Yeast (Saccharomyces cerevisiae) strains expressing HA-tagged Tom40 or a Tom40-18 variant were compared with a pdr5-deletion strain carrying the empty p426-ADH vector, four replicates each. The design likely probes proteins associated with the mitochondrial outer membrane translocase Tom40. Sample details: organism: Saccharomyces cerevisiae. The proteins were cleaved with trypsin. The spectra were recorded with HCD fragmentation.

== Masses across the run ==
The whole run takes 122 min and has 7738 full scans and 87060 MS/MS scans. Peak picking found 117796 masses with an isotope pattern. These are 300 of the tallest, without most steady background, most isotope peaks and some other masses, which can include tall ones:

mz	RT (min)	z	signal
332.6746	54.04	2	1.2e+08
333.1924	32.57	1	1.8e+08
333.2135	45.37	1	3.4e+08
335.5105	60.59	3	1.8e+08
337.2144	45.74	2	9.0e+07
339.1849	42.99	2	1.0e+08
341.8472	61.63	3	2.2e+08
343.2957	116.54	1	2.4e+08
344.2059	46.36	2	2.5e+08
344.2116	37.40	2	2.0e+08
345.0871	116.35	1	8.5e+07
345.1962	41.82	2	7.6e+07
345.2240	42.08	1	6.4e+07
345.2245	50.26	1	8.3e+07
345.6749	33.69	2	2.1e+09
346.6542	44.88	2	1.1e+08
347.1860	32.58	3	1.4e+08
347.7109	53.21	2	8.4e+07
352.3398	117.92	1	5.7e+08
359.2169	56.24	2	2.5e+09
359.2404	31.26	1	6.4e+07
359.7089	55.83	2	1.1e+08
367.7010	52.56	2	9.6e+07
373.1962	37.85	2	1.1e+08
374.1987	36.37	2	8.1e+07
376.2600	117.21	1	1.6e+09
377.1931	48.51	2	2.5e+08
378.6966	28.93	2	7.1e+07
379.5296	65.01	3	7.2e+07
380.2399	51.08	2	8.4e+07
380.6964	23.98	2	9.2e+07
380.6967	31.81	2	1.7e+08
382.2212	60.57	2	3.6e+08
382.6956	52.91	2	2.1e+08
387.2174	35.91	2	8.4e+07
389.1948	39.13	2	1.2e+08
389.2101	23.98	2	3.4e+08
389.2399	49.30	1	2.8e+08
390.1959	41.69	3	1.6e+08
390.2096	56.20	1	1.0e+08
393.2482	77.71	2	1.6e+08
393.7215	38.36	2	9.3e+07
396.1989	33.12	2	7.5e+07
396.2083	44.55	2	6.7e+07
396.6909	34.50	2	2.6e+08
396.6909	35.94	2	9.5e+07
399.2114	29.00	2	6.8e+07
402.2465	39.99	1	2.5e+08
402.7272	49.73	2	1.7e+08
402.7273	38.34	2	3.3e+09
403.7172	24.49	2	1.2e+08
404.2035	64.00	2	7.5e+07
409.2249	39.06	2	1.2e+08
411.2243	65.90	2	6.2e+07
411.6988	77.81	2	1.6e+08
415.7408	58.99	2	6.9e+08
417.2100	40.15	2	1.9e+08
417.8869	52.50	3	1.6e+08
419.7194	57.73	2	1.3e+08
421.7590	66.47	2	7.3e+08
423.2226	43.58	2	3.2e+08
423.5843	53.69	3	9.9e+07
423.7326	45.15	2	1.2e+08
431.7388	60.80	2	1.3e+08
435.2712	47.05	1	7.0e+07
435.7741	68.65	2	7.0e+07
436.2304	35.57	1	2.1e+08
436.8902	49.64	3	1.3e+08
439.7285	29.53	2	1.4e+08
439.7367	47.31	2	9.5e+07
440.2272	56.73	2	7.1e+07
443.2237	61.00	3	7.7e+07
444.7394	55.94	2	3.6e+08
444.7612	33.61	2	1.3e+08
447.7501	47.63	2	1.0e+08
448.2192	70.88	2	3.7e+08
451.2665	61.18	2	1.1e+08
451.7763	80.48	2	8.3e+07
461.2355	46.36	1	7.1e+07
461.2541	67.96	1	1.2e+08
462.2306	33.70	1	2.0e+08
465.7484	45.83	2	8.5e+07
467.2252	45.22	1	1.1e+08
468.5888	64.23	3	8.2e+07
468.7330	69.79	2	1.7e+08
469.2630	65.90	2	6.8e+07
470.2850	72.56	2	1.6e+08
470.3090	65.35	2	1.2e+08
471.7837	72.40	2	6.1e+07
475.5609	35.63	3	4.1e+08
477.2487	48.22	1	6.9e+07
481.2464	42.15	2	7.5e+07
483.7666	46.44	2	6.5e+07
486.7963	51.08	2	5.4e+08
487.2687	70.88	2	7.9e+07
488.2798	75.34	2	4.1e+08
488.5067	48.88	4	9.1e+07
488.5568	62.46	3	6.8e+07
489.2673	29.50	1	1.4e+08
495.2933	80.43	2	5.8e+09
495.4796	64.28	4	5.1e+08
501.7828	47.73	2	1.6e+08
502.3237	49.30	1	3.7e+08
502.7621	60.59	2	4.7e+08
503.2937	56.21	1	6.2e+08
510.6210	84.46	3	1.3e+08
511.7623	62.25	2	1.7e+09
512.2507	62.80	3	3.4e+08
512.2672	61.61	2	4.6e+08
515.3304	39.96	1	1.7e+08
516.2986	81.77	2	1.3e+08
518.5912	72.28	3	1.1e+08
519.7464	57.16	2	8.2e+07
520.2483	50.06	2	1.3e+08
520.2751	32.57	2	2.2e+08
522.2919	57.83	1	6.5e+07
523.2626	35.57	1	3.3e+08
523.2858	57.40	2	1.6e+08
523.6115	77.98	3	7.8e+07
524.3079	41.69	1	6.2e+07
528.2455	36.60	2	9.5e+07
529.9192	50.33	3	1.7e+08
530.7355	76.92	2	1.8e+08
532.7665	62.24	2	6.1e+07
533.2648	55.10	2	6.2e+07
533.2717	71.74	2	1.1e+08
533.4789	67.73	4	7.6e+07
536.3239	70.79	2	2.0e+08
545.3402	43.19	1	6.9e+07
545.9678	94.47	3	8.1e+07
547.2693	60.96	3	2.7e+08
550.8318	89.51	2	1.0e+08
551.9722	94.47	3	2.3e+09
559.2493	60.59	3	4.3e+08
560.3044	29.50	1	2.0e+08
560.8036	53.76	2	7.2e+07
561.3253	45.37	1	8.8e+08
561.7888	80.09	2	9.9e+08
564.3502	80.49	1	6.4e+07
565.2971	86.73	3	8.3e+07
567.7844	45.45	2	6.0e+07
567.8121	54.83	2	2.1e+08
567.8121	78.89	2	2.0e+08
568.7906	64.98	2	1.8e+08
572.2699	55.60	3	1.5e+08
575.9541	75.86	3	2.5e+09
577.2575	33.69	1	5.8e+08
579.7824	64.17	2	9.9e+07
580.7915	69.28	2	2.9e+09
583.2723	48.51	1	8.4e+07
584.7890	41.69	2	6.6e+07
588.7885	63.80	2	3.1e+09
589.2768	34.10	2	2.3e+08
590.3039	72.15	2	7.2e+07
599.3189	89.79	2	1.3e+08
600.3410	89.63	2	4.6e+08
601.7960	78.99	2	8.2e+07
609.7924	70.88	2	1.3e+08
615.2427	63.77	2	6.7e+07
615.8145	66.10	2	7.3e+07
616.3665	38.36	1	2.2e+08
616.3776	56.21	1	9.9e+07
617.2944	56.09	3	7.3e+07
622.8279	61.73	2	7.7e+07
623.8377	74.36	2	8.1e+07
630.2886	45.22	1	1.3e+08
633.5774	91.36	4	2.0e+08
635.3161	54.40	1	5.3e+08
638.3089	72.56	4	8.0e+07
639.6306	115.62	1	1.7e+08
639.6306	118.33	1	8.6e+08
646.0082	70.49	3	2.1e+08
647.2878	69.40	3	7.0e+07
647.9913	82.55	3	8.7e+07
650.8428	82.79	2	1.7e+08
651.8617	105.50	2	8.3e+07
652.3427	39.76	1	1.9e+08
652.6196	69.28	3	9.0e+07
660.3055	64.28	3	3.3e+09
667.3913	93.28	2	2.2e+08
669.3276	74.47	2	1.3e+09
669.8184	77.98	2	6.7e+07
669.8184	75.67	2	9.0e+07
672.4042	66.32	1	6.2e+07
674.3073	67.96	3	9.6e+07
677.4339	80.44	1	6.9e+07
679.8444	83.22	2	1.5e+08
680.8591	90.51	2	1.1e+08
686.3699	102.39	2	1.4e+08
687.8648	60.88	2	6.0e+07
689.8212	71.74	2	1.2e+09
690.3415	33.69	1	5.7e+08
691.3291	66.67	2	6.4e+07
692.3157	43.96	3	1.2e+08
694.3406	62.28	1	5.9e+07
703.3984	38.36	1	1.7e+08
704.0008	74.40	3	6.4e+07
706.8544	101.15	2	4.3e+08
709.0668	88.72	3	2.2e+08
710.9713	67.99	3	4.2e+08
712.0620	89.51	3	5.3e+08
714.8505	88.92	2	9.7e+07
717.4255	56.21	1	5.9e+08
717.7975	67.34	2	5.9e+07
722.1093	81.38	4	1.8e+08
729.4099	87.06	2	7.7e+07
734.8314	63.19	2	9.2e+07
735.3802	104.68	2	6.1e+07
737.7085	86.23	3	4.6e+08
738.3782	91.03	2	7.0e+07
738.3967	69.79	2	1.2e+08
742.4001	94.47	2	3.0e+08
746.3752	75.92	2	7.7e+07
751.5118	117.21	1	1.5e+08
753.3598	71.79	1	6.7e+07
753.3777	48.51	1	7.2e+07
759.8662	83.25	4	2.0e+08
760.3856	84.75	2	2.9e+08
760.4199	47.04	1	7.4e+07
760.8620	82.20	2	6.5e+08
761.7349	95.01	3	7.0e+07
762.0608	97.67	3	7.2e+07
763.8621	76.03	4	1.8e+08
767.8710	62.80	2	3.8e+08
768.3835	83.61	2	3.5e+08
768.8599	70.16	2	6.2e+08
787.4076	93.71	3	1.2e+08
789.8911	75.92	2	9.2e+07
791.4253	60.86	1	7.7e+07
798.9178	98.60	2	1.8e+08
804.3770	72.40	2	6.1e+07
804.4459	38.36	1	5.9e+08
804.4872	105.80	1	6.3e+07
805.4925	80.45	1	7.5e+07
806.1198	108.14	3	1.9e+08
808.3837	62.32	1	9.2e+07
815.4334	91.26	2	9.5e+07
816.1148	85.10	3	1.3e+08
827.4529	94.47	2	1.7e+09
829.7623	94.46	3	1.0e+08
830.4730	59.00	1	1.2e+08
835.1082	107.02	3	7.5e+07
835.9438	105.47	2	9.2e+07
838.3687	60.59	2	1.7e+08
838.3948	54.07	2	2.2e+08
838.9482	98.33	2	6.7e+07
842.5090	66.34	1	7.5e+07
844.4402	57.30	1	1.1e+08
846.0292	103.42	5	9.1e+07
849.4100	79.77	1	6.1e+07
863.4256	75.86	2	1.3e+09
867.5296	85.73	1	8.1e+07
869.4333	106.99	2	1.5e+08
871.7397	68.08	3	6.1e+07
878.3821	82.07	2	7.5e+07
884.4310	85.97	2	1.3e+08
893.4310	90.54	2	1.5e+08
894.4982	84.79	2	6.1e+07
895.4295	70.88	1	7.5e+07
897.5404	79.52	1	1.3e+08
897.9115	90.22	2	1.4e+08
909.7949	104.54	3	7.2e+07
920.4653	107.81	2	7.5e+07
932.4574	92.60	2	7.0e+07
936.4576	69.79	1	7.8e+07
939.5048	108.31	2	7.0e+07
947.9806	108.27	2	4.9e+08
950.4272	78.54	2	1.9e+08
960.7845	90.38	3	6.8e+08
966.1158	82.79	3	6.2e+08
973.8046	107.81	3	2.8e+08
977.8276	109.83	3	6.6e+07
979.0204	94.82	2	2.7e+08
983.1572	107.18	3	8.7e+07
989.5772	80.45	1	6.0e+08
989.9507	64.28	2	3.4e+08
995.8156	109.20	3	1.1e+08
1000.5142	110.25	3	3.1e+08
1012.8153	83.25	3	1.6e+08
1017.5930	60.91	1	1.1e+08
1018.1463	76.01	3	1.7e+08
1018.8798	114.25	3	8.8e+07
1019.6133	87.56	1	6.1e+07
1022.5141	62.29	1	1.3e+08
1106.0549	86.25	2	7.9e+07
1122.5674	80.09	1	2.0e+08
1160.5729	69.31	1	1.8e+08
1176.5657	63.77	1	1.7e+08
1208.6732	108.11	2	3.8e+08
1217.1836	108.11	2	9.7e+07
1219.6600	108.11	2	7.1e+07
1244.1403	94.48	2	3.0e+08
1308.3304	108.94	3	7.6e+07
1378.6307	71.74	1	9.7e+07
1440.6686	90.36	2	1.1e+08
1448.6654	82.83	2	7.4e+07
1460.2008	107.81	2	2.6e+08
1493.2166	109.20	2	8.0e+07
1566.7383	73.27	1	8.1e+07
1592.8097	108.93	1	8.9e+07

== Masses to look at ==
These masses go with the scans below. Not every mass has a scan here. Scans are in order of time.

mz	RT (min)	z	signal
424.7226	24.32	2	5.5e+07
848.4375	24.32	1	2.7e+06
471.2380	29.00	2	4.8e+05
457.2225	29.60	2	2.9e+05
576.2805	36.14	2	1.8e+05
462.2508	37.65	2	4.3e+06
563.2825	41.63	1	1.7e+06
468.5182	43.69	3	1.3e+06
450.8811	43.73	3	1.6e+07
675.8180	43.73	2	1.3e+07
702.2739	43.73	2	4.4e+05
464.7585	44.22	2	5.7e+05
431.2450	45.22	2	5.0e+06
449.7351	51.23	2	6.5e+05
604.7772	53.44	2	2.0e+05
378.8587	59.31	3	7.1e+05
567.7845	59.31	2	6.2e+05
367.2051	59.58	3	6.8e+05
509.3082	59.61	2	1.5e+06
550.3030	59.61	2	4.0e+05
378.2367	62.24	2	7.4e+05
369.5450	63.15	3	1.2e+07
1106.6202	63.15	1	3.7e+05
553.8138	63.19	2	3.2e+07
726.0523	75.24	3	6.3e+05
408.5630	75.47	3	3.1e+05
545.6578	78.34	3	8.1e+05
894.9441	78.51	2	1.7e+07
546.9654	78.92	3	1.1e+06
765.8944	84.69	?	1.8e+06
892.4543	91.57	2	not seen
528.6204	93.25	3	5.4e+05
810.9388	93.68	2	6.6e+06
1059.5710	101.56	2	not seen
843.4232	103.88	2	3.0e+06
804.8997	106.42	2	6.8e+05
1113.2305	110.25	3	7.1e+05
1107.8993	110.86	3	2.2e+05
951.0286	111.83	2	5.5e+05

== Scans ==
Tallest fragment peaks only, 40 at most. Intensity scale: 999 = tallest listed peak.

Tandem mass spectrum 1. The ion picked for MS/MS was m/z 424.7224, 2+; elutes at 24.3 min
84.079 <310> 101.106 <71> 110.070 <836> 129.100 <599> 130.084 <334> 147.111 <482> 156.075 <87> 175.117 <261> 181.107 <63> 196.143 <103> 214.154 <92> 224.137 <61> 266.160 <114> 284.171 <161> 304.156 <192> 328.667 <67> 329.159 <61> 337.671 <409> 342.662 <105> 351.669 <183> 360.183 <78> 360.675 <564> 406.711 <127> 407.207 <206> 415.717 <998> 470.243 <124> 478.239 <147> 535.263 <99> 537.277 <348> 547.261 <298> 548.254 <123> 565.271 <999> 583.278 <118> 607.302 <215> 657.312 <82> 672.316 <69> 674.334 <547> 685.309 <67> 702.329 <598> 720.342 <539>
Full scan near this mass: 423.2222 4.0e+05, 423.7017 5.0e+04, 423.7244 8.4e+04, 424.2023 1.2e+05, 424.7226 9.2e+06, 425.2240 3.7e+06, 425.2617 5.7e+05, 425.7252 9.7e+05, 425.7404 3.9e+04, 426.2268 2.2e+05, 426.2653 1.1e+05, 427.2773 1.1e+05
Top candidate: RAYSSHK (0.95)
Identified fragments:
  84.079 imm K-NH3
  101.106 imm K
  110.070 imm H
  129.100 y1-H2O
  130.084 y1-NH3
  147.111 y1
  266.160 y2-H2O
  284.171 y2
  342.662 b6-H2O 2+
  351.669 b6 2+
  415.717 precursor-H2O 2+
  478.239 b4
  537.277 a5
  547.261 b5-H2O
  565.271 b5
  674.334 a6
  685.309 b6-NH3
  702.329 b6

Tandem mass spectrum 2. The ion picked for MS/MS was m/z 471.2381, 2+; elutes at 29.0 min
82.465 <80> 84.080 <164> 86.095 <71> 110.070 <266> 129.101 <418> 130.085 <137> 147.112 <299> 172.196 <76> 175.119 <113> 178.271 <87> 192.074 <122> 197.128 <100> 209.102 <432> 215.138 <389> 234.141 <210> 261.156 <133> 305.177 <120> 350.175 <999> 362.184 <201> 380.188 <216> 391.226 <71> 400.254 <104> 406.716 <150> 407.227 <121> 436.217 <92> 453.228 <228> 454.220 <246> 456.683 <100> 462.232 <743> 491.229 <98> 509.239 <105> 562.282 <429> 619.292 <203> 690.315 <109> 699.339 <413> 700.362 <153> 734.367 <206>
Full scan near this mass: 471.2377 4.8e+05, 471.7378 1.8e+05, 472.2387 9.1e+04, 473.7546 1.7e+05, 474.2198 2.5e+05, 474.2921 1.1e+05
Top candidate: ELHEQASK (0.99)
Identified fragments:
  84.080 imm K-NH3
  86.095 imm L/I
  110.070 imm H
  129.101 y1-H2O
  130.085 y1-NH3
  147.112 y1
  215.138 a2
  234.141 y2
  305.177 y3
  350.175 y6 2+
  362.184 b3-H2O
  380.188 b3
  406.716 y7 2+
  462.232 precursor-H2O 2+
  491.229 b4-H2O
  509.239 b4
  562.282 y5
  619.292 b5-H2O
  690.315 b6-H2O
  699.339 y6

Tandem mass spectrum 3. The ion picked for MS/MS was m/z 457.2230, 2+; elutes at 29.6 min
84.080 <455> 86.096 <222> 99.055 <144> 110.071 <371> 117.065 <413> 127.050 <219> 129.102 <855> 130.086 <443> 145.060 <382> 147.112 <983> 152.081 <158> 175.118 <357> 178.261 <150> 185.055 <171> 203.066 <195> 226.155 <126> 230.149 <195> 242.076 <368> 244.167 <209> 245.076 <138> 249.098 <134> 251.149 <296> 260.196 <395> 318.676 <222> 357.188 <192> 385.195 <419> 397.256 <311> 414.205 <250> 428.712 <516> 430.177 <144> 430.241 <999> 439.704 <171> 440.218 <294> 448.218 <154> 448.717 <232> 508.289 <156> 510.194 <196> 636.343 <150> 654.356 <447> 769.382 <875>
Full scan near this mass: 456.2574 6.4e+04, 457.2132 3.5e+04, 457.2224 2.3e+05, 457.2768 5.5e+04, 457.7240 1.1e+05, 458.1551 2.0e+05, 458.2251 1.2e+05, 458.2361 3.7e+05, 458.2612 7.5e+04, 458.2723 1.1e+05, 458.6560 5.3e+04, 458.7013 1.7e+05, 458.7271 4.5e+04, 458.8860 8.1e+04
Top candidate: GSDEQHLK (0.99)
Identified fragments:
  84.080 imm K-NH3
  86.096 imm L/I
  110.071 imm H
  117.065 a2
  127.050 b2-H2O
  129.102 y1-H2O
  130.086 y1-NH3
  145.060 b2
  147.112 y1
  185.055 SD-H2O internal
  203.066 SD internal
  242.076 b3-H2O
  245.076 DE internal
  251.149 HL internal
  260.196 y2
  318.676 y5-H2O 2+
  385.195 y6 2+
  397.256 y3
  428.712 y7 2+
  448.218 precursor-H2O 2+
  508.289 y4-NH3
  510.194 DEQH internal
  636.343 y5-H2O
  654.356 y5
  769.382 y6

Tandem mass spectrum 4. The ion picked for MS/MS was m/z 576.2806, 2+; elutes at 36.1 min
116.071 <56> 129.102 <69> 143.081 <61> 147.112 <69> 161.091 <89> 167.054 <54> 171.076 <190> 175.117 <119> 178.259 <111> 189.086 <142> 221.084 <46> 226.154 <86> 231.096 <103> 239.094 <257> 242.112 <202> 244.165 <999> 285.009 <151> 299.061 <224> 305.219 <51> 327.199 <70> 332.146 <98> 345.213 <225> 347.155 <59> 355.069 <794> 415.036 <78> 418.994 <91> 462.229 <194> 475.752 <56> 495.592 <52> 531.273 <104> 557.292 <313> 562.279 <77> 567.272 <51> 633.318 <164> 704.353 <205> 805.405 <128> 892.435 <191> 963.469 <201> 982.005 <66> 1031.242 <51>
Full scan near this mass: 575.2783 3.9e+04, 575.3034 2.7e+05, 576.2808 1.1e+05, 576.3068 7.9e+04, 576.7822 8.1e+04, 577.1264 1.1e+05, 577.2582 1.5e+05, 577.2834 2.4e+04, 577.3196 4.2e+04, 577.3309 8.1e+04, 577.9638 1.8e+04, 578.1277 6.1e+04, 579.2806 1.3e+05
Top candidate: STASTAAANTEK (0.99)
Identified fragments:
  129.102 y1-H2O
  147.112 y1
  161.091 a2
  171.076 b2-H2O
  189.086 b2
  242.112 b3-H2O
  347.155 b4
  562.279 y5
  567.272 precursor-H2O 2+
  633.318 y6
  704.353 y7
  805.405 y8
  892.435 y9
  963.469 y10

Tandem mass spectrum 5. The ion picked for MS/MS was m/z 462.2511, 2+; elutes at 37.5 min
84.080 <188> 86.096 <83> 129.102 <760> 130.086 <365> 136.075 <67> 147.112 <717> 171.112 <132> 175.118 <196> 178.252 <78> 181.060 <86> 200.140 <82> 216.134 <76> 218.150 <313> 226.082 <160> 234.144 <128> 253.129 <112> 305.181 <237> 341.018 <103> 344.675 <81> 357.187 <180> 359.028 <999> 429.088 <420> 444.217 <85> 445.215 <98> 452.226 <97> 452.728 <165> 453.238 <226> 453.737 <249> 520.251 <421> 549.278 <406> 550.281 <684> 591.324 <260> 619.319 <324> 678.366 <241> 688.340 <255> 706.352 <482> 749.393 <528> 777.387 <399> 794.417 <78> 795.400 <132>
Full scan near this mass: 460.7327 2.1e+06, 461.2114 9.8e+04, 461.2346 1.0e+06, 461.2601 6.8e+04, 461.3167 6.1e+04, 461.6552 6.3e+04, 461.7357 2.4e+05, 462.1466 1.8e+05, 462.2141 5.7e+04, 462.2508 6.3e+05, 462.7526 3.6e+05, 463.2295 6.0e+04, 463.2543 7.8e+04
Top candidate: RAEYVSAK (0.99)
Identified fragments:
  84.080 imm K-NH3
  129.102 y1-H2O
  130.086 y1-NH3
  136.075 imm Y
  147.112 y1
  200.140 y2-H2O
  218.150 y2
  305.181 y3
  344.675 b6-H2O 2+
  357.187 b3
  453.737 precursor-NH3 2+
  520.251 b4
  550.281 y5-NH3
  591.324 a5
  619.319 b5
  688.340 b6-H2O
  706.352 b6
  749.393 a7
  777.387 b7

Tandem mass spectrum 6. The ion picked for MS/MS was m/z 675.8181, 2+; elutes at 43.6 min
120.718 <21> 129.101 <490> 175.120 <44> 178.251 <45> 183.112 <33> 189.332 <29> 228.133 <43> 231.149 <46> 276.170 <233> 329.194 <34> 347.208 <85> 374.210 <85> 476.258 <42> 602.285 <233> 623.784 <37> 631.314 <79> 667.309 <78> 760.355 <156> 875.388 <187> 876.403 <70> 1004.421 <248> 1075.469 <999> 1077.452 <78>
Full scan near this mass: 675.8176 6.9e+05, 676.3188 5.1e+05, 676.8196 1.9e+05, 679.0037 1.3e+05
Top candidate: FKAEDEQEAQR (0.99)
Identified fragments:
  175.120 y1
  276.170 b2
  329.194 b3-H2O
  347.208 b3
  374.210 y3
  476.258 b4
  602.285 y10 2+
  631.314 y5
  667.309 precursor-NH3 2+
  760.355 y6
  875.388 y7
  1004.421 y8
  1075.469 y9

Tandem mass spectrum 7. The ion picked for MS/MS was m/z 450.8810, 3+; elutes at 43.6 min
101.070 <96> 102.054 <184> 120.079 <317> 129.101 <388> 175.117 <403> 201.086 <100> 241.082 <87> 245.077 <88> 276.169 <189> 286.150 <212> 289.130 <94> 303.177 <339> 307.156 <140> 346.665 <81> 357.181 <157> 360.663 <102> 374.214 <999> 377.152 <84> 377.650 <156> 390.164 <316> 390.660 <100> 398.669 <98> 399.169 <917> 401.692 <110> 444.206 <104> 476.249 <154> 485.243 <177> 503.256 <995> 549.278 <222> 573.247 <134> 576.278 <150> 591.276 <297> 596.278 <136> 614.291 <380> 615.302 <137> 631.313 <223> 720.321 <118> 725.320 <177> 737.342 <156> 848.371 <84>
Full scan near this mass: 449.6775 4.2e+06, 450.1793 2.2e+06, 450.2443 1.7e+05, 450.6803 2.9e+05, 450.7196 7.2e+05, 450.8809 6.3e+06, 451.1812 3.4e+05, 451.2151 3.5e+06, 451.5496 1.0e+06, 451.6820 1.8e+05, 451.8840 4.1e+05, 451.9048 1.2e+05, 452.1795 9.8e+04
Same neutral mass as scan 6, at another charge and at about the same time. The peaks in common include scan 6's b2, b4, y1, y3 and y5.
Top candidate: FKAEDEQEAQR (0.98)
Identified fragments:
  101.070 imm Q
  102.054 imm E
  120.079 imm F
  175.117 y1
  201.086 AE internal
  245.077 ED internal
  276.169 b2
  286.150 y2-NH3
  303.177 y2
  307.156 y5-H2O 2+
  360.663 b6 2+
  374.214 y3
  444.206 KAED internal
  476.249 b4
  485.243 y4-H2O
  503.256 y4
  591.276 b5
  614.291 y5-NH3
  631.313 y5
  720.321 b6
  848.371 b7

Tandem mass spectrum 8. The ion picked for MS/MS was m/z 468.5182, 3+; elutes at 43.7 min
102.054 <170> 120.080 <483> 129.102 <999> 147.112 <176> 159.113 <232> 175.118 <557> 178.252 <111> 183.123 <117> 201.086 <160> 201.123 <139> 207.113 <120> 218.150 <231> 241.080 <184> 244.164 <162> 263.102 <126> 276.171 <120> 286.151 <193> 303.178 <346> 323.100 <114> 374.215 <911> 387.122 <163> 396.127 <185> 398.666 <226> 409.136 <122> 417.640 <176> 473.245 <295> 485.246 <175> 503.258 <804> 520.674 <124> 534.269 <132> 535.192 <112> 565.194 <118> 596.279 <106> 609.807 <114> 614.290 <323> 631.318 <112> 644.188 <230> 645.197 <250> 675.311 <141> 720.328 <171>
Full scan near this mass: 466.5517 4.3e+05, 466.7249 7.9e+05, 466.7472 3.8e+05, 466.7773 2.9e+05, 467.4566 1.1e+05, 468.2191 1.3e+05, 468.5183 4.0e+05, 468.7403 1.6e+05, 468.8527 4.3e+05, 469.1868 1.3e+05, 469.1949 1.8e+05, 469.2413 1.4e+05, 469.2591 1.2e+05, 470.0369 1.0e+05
Compared with scan 6, the neutral mass is about 52.91 Da heavier. The peaks in common include that scan's b2, y1, y3 and y5.
Top candidate: FKAEDEQEAQR plus an iron(III) ion in place of three protons (+52.911 Da), site not determined (0.90)
Identified fragments:
  102.054 imm E
  120.080 imm F
  175.118 y1
  201.086 EA internal
  276.171 b2
  286.151 y2-NH3
  303.178 y2
  374.215 y3
  387.122 b6 2+
  485.246 y4-H2O
  503.258 y4
  614.290 y5-NH3
  631.318 y5
  644.188 b5

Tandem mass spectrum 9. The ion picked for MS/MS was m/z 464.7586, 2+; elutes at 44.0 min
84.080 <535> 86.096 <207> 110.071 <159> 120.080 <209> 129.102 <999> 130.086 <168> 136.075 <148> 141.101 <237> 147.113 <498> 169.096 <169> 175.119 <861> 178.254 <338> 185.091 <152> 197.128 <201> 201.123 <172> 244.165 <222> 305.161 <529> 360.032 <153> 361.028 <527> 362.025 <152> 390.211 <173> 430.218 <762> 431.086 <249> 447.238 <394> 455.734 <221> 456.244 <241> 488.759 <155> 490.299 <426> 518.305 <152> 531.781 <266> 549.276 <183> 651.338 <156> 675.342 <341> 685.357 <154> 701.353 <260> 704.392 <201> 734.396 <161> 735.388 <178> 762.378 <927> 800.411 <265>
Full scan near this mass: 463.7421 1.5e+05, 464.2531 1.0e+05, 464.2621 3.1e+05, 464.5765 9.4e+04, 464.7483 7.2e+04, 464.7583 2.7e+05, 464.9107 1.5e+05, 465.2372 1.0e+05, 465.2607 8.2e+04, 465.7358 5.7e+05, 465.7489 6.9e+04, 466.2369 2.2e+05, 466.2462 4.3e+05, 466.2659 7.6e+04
Top candidate: KVDLDNPK (0.95)
Identified fragments:
  84.080 imm K-NH3
  86.096 imm L/I
  129.102 y1-H2O
  130.086 y1-NH3
  147.113 y1
  244.165 y2
  456.244 precursor-NH3 2+
  685.357 b6
  701.353 y6
  800.411 y7

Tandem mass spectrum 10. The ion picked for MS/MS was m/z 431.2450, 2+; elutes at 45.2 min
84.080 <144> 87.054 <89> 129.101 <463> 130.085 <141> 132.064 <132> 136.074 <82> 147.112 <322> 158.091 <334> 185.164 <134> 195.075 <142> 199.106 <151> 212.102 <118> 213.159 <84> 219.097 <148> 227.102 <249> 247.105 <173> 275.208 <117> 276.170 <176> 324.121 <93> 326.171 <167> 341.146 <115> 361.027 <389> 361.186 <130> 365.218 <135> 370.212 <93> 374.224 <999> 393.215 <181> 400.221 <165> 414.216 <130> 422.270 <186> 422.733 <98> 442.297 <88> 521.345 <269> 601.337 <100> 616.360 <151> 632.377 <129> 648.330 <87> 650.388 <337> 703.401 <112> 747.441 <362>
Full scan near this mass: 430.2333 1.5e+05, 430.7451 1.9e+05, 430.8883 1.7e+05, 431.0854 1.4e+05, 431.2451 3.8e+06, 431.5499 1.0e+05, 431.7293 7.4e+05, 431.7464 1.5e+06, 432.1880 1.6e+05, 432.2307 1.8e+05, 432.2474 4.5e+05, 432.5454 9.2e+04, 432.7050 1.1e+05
Top candidate: NPEVFKK (0.99)
Identified fragments:
  84.080 imm K-NH3
  87.054 a1
  129.101 y1-H2O
  130.085 y1-NH3
  147.112 y1
  195.075 b2-NH3
  199.106 PE-CO internal
  212.102 b2
  227.102 PE internal
  275.208 y2
  276.170 FK internal
  324.121 b3-NH3
  326.171 PEV internal
  341.146 b3
  365.218 y6-H2O 2+
  374.224 y6 2+
  422.733 precursor-NH3 2+
  521.345 y4
  601.337 PEVFK internal
  632.377 y5-H2O
  650.388 y5
  747.441 y6

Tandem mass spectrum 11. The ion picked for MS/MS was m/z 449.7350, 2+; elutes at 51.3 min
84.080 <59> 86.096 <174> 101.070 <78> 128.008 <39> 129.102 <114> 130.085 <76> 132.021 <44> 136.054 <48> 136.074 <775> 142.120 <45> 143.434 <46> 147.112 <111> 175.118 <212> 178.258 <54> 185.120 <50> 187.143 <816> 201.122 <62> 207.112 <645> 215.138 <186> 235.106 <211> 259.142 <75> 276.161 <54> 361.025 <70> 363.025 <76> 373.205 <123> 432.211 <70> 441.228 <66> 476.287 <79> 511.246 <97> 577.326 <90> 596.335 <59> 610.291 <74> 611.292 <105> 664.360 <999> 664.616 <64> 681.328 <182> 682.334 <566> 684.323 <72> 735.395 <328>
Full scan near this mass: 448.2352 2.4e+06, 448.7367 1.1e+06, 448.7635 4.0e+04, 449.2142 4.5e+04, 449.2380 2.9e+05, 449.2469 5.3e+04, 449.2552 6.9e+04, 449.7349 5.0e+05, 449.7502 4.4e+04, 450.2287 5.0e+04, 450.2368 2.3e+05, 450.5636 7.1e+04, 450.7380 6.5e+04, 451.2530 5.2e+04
Top candidate: YASTSLTR (0.99)
Identified fragments:
  86.096 imm L/I
  136.074 imm Y
  175.118 y1
  187.143 LT-CO internal
  201.122 SL internal
  207.112 a2
  215.138 LT internal
  235.106 b2
  259.142 y2-NH3
  276.161 y2
  476.287 y4
  577.326 y5
  664.360 y6
  735.395 y7

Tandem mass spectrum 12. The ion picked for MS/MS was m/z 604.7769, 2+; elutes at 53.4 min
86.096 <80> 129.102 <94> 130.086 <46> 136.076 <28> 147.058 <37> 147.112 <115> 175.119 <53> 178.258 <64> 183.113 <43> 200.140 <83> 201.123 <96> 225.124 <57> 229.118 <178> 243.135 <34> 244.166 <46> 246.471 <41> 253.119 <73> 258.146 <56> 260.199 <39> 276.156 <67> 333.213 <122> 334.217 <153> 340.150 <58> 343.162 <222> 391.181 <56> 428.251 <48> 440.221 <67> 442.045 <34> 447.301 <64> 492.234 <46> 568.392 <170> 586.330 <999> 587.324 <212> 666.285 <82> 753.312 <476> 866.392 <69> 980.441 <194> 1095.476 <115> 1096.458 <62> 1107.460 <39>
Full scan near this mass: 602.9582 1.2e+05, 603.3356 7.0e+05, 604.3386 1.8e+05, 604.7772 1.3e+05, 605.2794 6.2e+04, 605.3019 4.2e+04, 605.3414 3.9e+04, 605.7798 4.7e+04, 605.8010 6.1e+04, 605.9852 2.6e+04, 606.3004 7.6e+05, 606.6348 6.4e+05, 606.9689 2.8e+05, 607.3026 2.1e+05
Top candidate: LDNISC[+71.0371]TDEK (0.90)
Identified fragments:
  86.096 imm L/I
  129.102 y1-H2O
  130.086 y1-NH3
  147.112 y1
  201.123 a2
  229.118 b2
  258.146 y2-H2O
  276.156 y2
  343.162 b3
  391.181 y3
  492.234 y4
  666.285 y5
  753.312 y6
  866.392 y7
  980.441 y8
  1095.476 y9

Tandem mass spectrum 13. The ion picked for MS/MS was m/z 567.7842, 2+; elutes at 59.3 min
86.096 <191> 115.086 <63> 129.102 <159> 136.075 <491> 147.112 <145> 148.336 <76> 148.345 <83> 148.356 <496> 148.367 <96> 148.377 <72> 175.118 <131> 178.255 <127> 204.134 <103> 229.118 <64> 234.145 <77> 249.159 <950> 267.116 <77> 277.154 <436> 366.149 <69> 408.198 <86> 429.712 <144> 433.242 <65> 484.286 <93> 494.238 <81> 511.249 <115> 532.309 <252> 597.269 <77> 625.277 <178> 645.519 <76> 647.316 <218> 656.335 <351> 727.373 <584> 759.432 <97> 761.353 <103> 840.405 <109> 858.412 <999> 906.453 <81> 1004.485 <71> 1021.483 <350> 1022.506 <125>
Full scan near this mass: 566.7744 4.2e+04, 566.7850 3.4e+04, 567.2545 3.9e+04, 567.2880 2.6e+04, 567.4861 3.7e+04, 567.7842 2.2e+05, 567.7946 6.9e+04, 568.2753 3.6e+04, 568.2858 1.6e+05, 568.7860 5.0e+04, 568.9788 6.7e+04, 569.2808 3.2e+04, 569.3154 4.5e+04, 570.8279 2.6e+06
Top candidate: LYMAGDHISK (0.99)
Identified fragments:
  86.096 imm L/I
  129.102 y1-H2O
  136.075 imm Y
  147.112 y1
  234.145 y2
  249.159 a2
  277.154 b2
  366.149 YMA internal
  408.198 b3
  429.712 y8 2+
  484.286 y4
  511.249 y9 2+
  656.335 y6
  727.373 y7
  840.405 y8-H2O
  858.412 y8
  1021.483 y9

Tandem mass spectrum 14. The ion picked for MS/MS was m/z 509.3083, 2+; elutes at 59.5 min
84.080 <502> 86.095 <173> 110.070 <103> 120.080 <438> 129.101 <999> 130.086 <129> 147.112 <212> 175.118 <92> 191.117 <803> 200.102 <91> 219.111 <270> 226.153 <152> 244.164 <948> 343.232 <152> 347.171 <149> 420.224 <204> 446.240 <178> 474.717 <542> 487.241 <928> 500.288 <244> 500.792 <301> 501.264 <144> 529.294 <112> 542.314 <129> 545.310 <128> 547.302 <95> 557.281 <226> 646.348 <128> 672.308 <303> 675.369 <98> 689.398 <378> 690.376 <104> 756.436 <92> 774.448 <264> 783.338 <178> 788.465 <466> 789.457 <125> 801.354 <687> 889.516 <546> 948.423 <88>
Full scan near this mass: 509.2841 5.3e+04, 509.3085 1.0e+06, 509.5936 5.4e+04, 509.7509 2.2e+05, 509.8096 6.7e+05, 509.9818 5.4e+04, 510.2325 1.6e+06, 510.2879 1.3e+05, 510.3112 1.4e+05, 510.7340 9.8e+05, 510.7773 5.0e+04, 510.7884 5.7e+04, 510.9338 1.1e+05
Top candidate: KTVFAQVPK (0.99)
Identified fragments:
  84.080 imm K-NH3
  120.080 imm F
  129.101 y1-H2O
  130.086 y1-NH3
  147.112 y1
  226.153 y2-H2O
  244.164 y2
  343.232 y3
  347.171 FAQ internal
  446.240 VFAQ internal
  500.792 precursor-NH3 2+
  689.398 y6
  756.436 b7-H2O
  774.448 b7
  788.465 y7
  889.516 y8
Probably mixed in: AFEDHSWK/2 at m/z 510.23, with b2 219.111, y3 420.224, y4 557.281, y5 672.308, y6 801.354, y7 948.423

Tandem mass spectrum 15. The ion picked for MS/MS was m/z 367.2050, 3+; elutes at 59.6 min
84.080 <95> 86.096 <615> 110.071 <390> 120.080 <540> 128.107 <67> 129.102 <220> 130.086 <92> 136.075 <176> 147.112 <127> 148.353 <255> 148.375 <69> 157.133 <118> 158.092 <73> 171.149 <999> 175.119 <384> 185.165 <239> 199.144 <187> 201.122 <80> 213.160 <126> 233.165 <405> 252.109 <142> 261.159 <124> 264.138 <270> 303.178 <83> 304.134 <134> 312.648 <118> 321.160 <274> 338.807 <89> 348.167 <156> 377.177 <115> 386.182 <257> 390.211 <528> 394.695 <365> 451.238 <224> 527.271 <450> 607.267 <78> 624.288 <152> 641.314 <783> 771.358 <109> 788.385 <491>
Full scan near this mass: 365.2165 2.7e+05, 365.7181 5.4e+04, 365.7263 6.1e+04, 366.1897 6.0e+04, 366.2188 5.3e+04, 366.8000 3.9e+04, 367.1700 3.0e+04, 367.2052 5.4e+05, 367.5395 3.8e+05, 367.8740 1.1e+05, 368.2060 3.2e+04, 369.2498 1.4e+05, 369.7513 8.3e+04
Top candidate: VVLFNHSQR (0.99)
Identified fragments:
  86.096 imm L/I
  110.071 imm H
  120.080 imm F
  158.092 y1-NH3
  171.149 a2
  175.119 y1
  185.165 VL-CO internal
  199.144 b2
  213.160 VL internal
  233.165 LF-CO internal
  252.109 NH internal
  261.159 LF internal
  264.138 y4 2+
  303.178 y2
  312.648 y5-NH3 2+
  321.160 y5 2+
  386.182 y6-NH3 2+
  390.211 y3
  394.695 y6 2+
  451.238 y7 2+
  527.271 y4
  624.288 y5-NH3
  641.314 y5
  771.358 y6-NH3
  788.385 y6

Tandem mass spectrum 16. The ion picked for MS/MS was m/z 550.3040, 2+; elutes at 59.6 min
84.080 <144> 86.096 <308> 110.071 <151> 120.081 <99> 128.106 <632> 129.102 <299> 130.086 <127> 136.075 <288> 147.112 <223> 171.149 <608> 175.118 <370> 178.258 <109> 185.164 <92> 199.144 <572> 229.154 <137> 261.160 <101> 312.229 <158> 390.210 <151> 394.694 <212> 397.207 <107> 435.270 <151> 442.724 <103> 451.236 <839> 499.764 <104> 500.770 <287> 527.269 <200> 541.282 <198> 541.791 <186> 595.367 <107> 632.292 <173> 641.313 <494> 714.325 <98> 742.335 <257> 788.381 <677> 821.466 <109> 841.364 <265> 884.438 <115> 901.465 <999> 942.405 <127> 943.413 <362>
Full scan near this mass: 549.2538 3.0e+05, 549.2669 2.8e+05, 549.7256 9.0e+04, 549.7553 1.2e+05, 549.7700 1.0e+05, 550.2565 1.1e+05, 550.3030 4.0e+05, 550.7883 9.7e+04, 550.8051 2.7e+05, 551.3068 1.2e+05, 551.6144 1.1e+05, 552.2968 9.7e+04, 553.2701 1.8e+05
Same neutral mass as scan 15, in a different charge state and at about the same time. Shared peaks include scan 15's b2, y1, y3, y4, y5, y6, y6 2+ and y7 2+.
Top candidate: VVLFNHSQR (0.99)
Identified fragments:
  86.096 imm L/I
  110.071 imm H
  120.081 imm F
  171.149 a2
  175.118 y1
  199.144 b2
  261.160 LF internal
  312.229 b3
  390.210 y3
  394.694 y6 2+
  442.724 y7-NH3 2+
  451.236 y7 2+
  500.770 y8 2+
  527.269 y4
  541.791 precursor-NH3 2+
  641.313 y5
  788.381 y6
  884.438 y7-NH3
  901.465 y7

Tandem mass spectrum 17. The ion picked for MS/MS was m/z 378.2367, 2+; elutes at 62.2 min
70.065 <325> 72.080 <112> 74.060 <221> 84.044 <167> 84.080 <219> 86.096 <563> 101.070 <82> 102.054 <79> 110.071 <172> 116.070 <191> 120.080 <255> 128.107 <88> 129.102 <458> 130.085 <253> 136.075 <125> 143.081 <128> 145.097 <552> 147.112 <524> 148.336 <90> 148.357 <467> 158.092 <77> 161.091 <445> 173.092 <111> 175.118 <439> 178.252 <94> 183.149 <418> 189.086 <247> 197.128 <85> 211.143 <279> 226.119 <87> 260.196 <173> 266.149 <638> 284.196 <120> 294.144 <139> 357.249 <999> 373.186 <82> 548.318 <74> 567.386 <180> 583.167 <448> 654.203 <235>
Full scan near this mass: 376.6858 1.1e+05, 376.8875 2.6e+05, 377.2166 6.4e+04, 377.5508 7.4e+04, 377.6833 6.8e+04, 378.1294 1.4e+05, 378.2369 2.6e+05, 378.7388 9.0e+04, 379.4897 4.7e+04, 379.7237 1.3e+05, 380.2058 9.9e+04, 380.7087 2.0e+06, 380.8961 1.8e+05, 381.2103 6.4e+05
Top candidate: TSPIPIK (0.90)
Identified fragments:
  70.065 imm P
  74.060 a1
  84.080 imm K-NH3
  86.096 imm L/I
  129.102 y1-H2O
  130.085 y1-NH3
  147.112 y1
  161.091 a2
  189.086 b2
  260.196 y2
  284.196 y5 2+
  357.249 y3
  567.386 y5

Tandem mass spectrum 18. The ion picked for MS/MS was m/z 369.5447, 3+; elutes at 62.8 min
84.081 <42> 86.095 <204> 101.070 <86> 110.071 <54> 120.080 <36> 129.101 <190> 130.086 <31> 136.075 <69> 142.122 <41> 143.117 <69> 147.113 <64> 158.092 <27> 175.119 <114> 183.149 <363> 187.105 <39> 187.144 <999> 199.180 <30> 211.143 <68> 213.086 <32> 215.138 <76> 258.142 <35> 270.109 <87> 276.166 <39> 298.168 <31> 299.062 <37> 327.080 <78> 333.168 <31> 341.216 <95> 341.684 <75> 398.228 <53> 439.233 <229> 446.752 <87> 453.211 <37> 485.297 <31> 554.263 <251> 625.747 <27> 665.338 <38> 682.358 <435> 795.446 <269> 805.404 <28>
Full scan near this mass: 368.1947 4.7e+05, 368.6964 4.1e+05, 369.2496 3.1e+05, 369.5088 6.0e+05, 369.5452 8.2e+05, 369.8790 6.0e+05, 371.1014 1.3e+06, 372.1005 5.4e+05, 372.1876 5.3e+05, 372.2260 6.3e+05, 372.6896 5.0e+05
Top candidate: TLPLKDYTR (0.99)
Identified fragments:
  84.081 imm K-NH3
  86.095 imm L/I
  136.075 imm Y
  158.092 y1-NH3
  175.119 y1
  187.144 a2
  215.138 b2
  276.166 y2
  298.168 y7 3+
  333.168 y5-NH3 2+
  341.684 y5 2+
  398.228 y6 2+
  439.233 y3
  446.752 y7 2+
  554.263 y4
  665.338 y5-NH3
  682.358 y5
  795.446 y6

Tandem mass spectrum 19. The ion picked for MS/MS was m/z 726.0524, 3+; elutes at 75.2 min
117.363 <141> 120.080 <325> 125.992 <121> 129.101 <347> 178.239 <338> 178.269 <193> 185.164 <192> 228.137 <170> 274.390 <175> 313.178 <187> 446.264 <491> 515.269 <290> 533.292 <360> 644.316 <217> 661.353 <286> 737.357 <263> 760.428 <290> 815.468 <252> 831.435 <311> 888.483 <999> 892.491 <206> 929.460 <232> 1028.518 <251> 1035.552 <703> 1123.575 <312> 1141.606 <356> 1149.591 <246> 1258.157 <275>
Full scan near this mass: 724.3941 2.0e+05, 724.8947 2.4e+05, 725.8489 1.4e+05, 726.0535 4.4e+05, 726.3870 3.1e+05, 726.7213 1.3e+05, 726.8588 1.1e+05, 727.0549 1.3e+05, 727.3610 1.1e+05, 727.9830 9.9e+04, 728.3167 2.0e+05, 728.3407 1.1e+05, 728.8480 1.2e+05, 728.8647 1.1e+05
Top candidate: VLKEQC[+71.0371]QGALFGAVQSPTTK (0.90)
Identified fragments:
  120.080 imm F
  129.101 y1-H2O
  185.164 a2
  228.137 VQ internal
  446.264 y4
  533.292 y5
  661.353 y6
  760.428 y7
  888.483 y9
  1028.518 b9
  1035.552 y10
  1141.606 b10

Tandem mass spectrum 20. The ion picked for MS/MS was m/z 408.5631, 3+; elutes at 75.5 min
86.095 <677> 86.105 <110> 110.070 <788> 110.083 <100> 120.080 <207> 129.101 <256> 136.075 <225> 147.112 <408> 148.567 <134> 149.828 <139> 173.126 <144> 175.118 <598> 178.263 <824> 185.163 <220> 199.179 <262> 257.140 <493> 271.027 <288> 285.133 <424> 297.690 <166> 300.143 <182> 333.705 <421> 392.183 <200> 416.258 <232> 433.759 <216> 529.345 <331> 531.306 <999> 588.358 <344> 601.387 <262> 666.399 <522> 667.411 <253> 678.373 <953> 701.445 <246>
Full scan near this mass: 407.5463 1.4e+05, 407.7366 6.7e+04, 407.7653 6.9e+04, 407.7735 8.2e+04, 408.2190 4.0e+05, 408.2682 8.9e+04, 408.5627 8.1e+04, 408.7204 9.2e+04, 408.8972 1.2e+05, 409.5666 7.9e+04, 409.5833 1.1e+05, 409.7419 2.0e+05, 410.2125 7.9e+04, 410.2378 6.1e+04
Top candidate: IDESIHLQLR (0.90)
Identified fragments:
  86.095 imm L/I
  110.070 imm H
  175.118 y1
  333.705 y5 2+
  416.258 y3
  433.759 y7 2+
  529.345 y4
  666.399 y5

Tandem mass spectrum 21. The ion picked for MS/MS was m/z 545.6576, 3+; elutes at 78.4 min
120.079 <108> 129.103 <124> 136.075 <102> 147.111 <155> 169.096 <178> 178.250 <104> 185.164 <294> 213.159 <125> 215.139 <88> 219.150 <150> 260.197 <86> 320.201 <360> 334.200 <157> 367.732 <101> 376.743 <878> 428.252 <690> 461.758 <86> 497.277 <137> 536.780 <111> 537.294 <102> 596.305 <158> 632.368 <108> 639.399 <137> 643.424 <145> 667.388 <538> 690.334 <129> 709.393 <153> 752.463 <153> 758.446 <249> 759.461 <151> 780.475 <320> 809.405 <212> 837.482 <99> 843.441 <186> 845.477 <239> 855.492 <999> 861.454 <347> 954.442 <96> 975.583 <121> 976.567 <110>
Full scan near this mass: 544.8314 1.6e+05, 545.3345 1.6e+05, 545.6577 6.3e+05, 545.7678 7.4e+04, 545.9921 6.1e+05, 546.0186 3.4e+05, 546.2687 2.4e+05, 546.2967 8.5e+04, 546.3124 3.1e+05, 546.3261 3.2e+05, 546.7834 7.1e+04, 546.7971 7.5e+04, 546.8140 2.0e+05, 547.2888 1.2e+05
Top candidate: RKPDGILPN[Deamidated]GLNVIK (0.95)
Identified fragments:
  129.103 y1-H2O
  147.111 y1
  260.197 y2
  334.200 b6 2+
  428.252 y8 2+
  497.277 b4
  596.305 PN[Deamidated]GLNV internal
  639.399 a6
  643.424 y6
  667.388 b6
  758.446 y7
  780.475 b7
  855.492 y8

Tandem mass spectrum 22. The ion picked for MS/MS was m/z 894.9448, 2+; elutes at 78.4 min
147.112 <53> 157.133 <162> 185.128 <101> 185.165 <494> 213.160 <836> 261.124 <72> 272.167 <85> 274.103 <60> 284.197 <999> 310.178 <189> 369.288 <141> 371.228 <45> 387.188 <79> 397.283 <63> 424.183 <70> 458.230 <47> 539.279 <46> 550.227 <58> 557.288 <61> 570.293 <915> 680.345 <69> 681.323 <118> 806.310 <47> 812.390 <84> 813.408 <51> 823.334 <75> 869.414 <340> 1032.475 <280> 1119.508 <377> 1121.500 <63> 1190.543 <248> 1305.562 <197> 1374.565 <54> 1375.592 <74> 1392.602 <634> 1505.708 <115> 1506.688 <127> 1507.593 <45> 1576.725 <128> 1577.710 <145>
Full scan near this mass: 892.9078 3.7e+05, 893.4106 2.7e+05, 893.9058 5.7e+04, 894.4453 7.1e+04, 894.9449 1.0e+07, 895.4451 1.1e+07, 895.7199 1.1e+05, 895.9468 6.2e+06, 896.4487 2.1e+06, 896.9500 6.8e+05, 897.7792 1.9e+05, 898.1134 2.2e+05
Top candidate: LVAISDASYGNQPYYK (0.50); else IVAISDASYGNQPYYK (0.50)
Leucine and isoleucine cannot be told apart here.
Identified fragments for the first candidate:
  147.112 y1
  157.133 AI-CO internal
  185.128 AI internal
  185.165 a2
  213.160 b2
  261.124 PY internal
  274.103 SDA internal
  284.197 b3
  310.178 y2
  369.288 a4
  371.228 VAIS internal
  387.188 AISD internal
  397.283 b4
  424.183 PYY internal
  570.293 y4
  681.323 y5-NH3
  812.390 y6
  869.414 y7
  1032.475 y8
  1119.508 y9
  1190.543 y10
  1305.562 y11
  1375.592 y12-NH3
  1392.602 y12
  1505.708 y13
  1576.725 y14

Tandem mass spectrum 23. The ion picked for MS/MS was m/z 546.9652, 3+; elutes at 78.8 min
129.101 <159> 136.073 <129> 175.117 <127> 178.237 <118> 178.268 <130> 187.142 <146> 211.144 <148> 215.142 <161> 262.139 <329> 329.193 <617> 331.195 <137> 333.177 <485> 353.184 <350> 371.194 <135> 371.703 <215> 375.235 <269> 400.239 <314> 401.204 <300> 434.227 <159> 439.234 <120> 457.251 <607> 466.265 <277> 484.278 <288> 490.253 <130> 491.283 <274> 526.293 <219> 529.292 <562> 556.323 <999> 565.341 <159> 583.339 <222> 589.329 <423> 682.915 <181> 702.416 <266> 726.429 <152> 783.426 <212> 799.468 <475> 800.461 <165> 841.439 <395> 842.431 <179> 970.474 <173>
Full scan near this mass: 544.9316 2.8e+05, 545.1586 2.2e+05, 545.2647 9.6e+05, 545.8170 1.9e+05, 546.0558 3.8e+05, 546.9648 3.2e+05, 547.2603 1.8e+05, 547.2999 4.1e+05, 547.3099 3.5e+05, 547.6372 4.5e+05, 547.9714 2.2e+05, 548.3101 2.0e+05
Top candidate: EVQLVETGGGLVQPGR (0.90)
Identified fragments:
  175.117 y1
  329.193 y3
  457.251 y4
  556.323 y5
  726.429 y7
  970.474 b10

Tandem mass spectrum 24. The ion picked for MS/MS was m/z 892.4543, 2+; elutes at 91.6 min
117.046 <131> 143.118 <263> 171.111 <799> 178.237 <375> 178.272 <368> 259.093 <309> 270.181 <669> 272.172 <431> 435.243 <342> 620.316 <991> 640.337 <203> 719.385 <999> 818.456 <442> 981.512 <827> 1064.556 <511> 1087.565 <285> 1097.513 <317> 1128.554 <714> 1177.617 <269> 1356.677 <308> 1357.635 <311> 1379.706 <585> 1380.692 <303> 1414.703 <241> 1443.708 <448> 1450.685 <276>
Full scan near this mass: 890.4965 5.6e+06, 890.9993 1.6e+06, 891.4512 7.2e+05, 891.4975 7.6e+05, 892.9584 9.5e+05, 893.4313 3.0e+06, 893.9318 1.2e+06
Top candidate: AVVASDIM[Oxidation]YVVGQYPR (0.99)
Identified fragments:
  143.118 a2
  171.111 b2
  270.181 b3
  272.172 y2
  435.243 y3
  620.316 y5
  719.385 y6
  818.456 y7
  981.512 y8
  1064.556 y9-CH4SO
  1128.554 y9
  1356.677 y11
  1379.706 y12-CH4SO
  1443.708 y12

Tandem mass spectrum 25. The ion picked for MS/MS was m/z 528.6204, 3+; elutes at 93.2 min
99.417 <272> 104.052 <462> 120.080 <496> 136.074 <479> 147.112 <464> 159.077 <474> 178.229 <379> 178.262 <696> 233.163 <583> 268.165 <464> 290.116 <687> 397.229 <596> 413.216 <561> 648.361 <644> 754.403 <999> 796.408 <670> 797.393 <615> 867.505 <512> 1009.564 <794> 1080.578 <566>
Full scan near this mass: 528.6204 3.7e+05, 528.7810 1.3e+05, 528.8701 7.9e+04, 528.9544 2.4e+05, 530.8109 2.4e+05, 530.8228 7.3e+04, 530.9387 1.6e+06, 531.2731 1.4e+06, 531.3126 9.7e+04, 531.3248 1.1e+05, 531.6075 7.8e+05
Top candidate: TGMLTAAAIEVLHEK (0.99)
Identified fragments:
  104.052 imm M
  147.112 y1
  159.077 b2
  290.116 b3
  413.216 y3
  754.403 y6
  867.505 y7
  1009.564 y9

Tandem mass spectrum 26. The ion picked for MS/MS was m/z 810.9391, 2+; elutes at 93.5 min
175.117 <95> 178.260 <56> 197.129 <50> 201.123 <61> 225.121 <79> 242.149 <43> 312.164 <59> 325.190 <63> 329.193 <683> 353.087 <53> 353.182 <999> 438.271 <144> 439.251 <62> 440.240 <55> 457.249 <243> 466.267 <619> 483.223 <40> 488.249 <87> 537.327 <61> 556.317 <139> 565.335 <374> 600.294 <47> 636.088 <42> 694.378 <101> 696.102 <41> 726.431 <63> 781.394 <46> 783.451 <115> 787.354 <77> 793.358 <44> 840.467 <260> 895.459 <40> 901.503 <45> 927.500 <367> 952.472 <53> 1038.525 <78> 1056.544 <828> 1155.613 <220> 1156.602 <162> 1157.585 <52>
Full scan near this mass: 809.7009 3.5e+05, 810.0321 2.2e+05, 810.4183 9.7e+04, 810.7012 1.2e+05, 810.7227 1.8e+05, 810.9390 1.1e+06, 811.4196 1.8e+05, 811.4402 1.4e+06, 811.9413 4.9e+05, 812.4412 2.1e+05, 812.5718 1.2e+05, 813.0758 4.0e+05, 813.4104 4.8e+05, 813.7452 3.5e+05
Top candidate: E[Dehydrated]VQLVETGGGLVQPGR (0.30); else EVQLVE[Dehydrated]TGGGLVQPGR (0.30); else EVQLVET[Dehydrated]GGGLVQPGR (0.25)
Localization is not certain.
Identified fragments for the first candidate:
  175.117 y1
  312.164 y3-NH3
  329.193 y3
  438.271 LVQP internal
  457.249 y4
  556.317 y5
  726.431 y7
  781.394 b7
  783.451 y8
  840.467 y9
  895.459 b9
  952.472 b10

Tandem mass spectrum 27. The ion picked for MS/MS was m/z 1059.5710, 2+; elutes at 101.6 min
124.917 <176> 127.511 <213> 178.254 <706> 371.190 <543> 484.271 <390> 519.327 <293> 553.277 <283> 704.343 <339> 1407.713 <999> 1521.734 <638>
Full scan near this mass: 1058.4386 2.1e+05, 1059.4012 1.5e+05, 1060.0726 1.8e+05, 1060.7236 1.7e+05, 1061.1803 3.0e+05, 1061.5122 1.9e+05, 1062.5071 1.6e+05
Top candidate: EGAILINPWDINHVAQSIK (0.60)
Identified fragments:
  371.190 b4
  484.271 b5
  1407.713 y12

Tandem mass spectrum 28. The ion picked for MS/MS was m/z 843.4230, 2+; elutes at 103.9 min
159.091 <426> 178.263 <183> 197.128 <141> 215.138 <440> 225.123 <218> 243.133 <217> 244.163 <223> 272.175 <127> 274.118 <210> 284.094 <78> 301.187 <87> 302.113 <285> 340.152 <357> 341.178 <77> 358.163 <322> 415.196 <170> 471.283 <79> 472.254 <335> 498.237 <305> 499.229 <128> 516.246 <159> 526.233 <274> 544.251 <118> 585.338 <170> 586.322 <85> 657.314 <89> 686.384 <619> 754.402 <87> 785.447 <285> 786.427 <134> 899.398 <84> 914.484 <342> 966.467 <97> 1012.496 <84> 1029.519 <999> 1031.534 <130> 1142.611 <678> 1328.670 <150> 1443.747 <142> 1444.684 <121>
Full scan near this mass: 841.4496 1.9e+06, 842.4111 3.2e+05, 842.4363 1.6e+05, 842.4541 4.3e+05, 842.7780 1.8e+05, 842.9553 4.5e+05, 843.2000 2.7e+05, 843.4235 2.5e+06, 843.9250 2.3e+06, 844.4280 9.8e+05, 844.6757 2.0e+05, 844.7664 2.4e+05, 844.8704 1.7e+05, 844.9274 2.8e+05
Top candidate: ELDWLDEVTLNNPK (0.99)
Identified fragments:
  159.091 imm W
  215.138 a2
  225.123 b2-H2O
  243.133 b2
  244.163 y2
  274.118 DW-CO internal
  302.113 DW internal
  340.152 b3-H2O
  341.178 y3-NH3
  358.163 b3
  415.196 LDW internal
  472.254 y4
  526.233 b4-H2O
  585.338 y5
  657.314 b5
  686.384 y6
  785.447 y7
  914.484 y8
  1012.496 y9-NH3
  1029.519 y9
  1142.611 y10
  1328.670 y11

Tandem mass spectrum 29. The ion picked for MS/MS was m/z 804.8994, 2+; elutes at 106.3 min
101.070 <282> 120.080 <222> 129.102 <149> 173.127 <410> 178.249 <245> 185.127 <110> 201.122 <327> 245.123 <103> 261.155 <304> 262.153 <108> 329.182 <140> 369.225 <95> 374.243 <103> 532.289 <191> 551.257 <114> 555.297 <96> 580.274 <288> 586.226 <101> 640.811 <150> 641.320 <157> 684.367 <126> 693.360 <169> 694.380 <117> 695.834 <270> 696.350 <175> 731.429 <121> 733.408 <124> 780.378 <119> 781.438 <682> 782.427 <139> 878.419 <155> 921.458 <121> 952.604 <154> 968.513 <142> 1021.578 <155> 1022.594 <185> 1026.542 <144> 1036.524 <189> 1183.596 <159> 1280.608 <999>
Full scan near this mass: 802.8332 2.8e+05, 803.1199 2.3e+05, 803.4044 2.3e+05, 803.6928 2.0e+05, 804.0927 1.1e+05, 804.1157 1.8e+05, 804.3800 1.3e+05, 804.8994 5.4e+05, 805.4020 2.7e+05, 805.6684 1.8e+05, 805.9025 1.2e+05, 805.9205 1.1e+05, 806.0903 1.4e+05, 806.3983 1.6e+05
Top candidate: SLQPFDDLLGDFNK (0.90)
Identified fragments:
  101.070 imm Q
  120.080 imm F
  129.102 y1-H2O
  173.127 a2
  201.122 b2
  261.155 y2
  329.182 b3
  555.297 b5-H2O
  580.274 y5
  640.811 y11 2+
  693.360 y6
  695.834 y12-H2O 2+
  921.458 y8
  1280.608 y11

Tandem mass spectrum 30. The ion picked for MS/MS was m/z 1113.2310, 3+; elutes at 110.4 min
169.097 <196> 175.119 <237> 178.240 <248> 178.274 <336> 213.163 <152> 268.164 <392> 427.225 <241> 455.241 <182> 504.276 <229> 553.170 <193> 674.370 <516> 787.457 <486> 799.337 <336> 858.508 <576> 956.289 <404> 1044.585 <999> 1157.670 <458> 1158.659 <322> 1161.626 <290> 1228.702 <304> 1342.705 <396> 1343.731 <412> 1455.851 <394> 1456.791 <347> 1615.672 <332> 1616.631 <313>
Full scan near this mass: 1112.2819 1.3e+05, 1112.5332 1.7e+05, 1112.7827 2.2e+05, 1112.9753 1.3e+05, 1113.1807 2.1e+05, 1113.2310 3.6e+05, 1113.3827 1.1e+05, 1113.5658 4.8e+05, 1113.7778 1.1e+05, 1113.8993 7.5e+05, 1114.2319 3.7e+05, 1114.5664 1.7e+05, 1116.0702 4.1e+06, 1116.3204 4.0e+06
Top candidate: LIGTEIM[Oxidation]HNDDSDGTPAVINAIWALGLISER (0.90)
Identified fragments:
  169.097 PA internal
  175.119 y1
  268.164 PAV internal
  504.276 y4
  674.370 y6
  787.457 y7
  799.337 b15-H2O 2+
  858.508 y8
  1044.585 y9
  1157.670 y10
  1228.702 y11
  1455.851 y13
  1615.672 b15

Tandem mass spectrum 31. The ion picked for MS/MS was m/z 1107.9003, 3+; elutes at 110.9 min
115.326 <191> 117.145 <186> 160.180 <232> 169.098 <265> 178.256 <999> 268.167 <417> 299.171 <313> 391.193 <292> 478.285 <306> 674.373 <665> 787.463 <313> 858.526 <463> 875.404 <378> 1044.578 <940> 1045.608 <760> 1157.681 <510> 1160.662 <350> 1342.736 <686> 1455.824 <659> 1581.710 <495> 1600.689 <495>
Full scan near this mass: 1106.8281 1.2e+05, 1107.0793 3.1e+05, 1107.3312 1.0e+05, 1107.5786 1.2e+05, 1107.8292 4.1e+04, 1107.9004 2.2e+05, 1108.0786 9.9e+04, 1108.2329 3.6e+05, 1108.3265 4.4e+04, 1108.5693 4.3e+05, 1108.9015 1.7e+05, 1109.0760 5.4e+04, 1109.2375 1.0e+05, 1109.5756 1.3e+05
Compared with scan 30, this peptide measures about 15.99 Da lighter. Shared peaks include scan 30's y6, y7, y9, y10 and y13.
Top candidate: LIGTEIMHNDDSDGTPAVINAIWALGLISER (0.60)
Identified fragments:
  299.171 INA internal
  391.193 y3
  674.373 y6
  787.463 y7
  875.404 b17-H2O 2+
  1044.578 y9
  1157.681 y10
  1342.736 y12
  1455.824 y13
  1581.710 b15-H2O

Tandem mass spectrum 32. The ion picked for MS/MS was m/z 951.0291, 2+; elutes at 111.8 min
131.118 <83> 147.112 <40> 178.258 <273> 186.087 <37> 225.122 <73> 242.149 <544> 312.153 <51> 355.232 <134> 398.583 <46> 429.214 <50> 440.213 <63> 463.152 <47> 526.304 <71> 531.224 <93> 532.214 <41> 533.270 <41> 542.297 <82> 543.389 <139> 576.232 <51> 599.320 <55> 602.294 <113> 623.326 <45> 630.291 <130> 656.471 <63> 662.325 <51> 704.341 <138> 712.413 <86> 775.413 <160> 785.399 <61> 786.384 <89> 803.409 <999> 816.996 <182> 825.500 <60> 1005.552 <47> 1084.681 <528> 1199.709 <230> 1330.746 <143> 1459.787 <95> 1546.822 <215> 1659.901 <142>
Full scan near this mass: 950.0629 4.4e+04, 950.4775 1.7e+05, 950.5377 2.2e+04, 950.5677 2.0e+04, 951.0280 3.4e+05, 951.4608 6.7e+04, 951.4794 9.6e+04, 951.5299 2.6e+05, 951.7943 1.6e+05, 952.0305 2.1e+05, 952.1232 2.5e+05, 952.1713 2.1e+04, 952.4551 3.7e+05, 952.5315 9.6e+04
Top candidate: LQLSEMDPSMLIGILIK (0.99)
Identified fragments:
  147.112 y1
  225.122 b2-NH3
  242.149 b2
  355.232 b3
  429.214 PSML internal
  463.152 SEMD internal
  542.297 PSMLI internal
  543.389 y5
  599.320 PSMLIG internal
  656.471 y6
  1084.681 y10
  1199.709 y11
  1330.746 y12
  1459.787 y13
  1546.822 y14
  1659.901 y15

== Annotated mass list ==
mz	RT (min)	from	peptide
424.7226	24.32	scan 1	RAYSSHK
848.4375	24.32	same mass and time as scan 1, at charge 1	RAYSSHK
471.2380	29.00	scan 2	ELHEQASK
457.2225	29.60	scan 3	GSDEQHLK
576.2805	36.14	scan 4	STASTAAANTEK
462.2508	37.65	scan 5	RAEYVSAK
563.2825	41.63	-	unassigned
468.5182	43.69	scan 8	FKAEDEQEAQR plus an iron(III) ion in place of three protons (+52.911 Da), site not determined
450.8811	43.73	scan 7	FKAEDEQEAQR
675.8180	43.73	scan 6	FKAEDEQEAQR
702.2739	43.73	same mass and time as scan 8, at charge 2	FKAEDEQEAQR plus an iron(III) ion in place of three protons (+52.911 Da), site not determined
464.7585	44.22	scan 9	KVDLDNPK
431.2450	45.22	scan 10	NPEVFKK
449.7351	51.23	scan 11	YASTSLTR
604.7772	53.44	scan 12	LDNISC[+71.0371]TDEK
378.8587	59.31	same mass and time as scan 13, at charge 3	LYMAGDHISK
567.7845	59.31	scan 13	LYMAGDHISK
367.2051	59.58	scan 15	VVLFNHSQR
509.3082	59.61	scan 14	KTVFAQVPK
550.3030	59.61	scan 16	VVLFNHSQR
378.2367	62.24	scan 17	TSPIPIK
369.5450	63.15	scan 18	TLPLKDYTR
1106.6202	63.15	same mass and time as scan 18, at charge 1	TLPLKDYTR
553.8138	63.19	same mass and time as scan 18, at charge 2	TLPLKDYTR
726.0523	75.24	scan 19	VLKEQC[+71.0371]QGALFGAVQSPTTK
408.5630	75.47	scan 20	IDESIHLQLR
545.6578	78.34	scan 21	RKPDGILPN[Deamidated]GLNVIK
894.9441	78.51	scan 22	LVAISDASYGNQPYYK (I or L uncertain)
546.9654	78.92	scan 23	EVQLVETGGGLVQPGR
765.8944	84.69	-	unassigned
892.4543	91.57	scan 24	AVVASDIM[Oxidation]YVVGQYPR
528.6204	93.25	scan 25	TGMLTAAAIEVLHEK
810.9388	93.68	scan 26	E[Dehydrated]VQLVETGGGLVQPGR (site uncertain)
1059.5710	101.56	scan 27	EGAILINPWDINHVAQSIK (uncertain)
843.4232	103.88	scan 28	ELDWLDEVTLNNPK
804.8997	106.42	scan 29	SLQPFDDLLGDFNK
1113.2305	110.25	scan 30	LIGTEIM[Oxidation]HNDDSDGTPAVINAIWALGLISER
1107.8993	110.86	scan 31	LIGTEIMHNDDSDGTPAVINAIWALGLISER (uncertain)
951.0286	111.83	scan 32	LQLSEMDPSMLIGILIK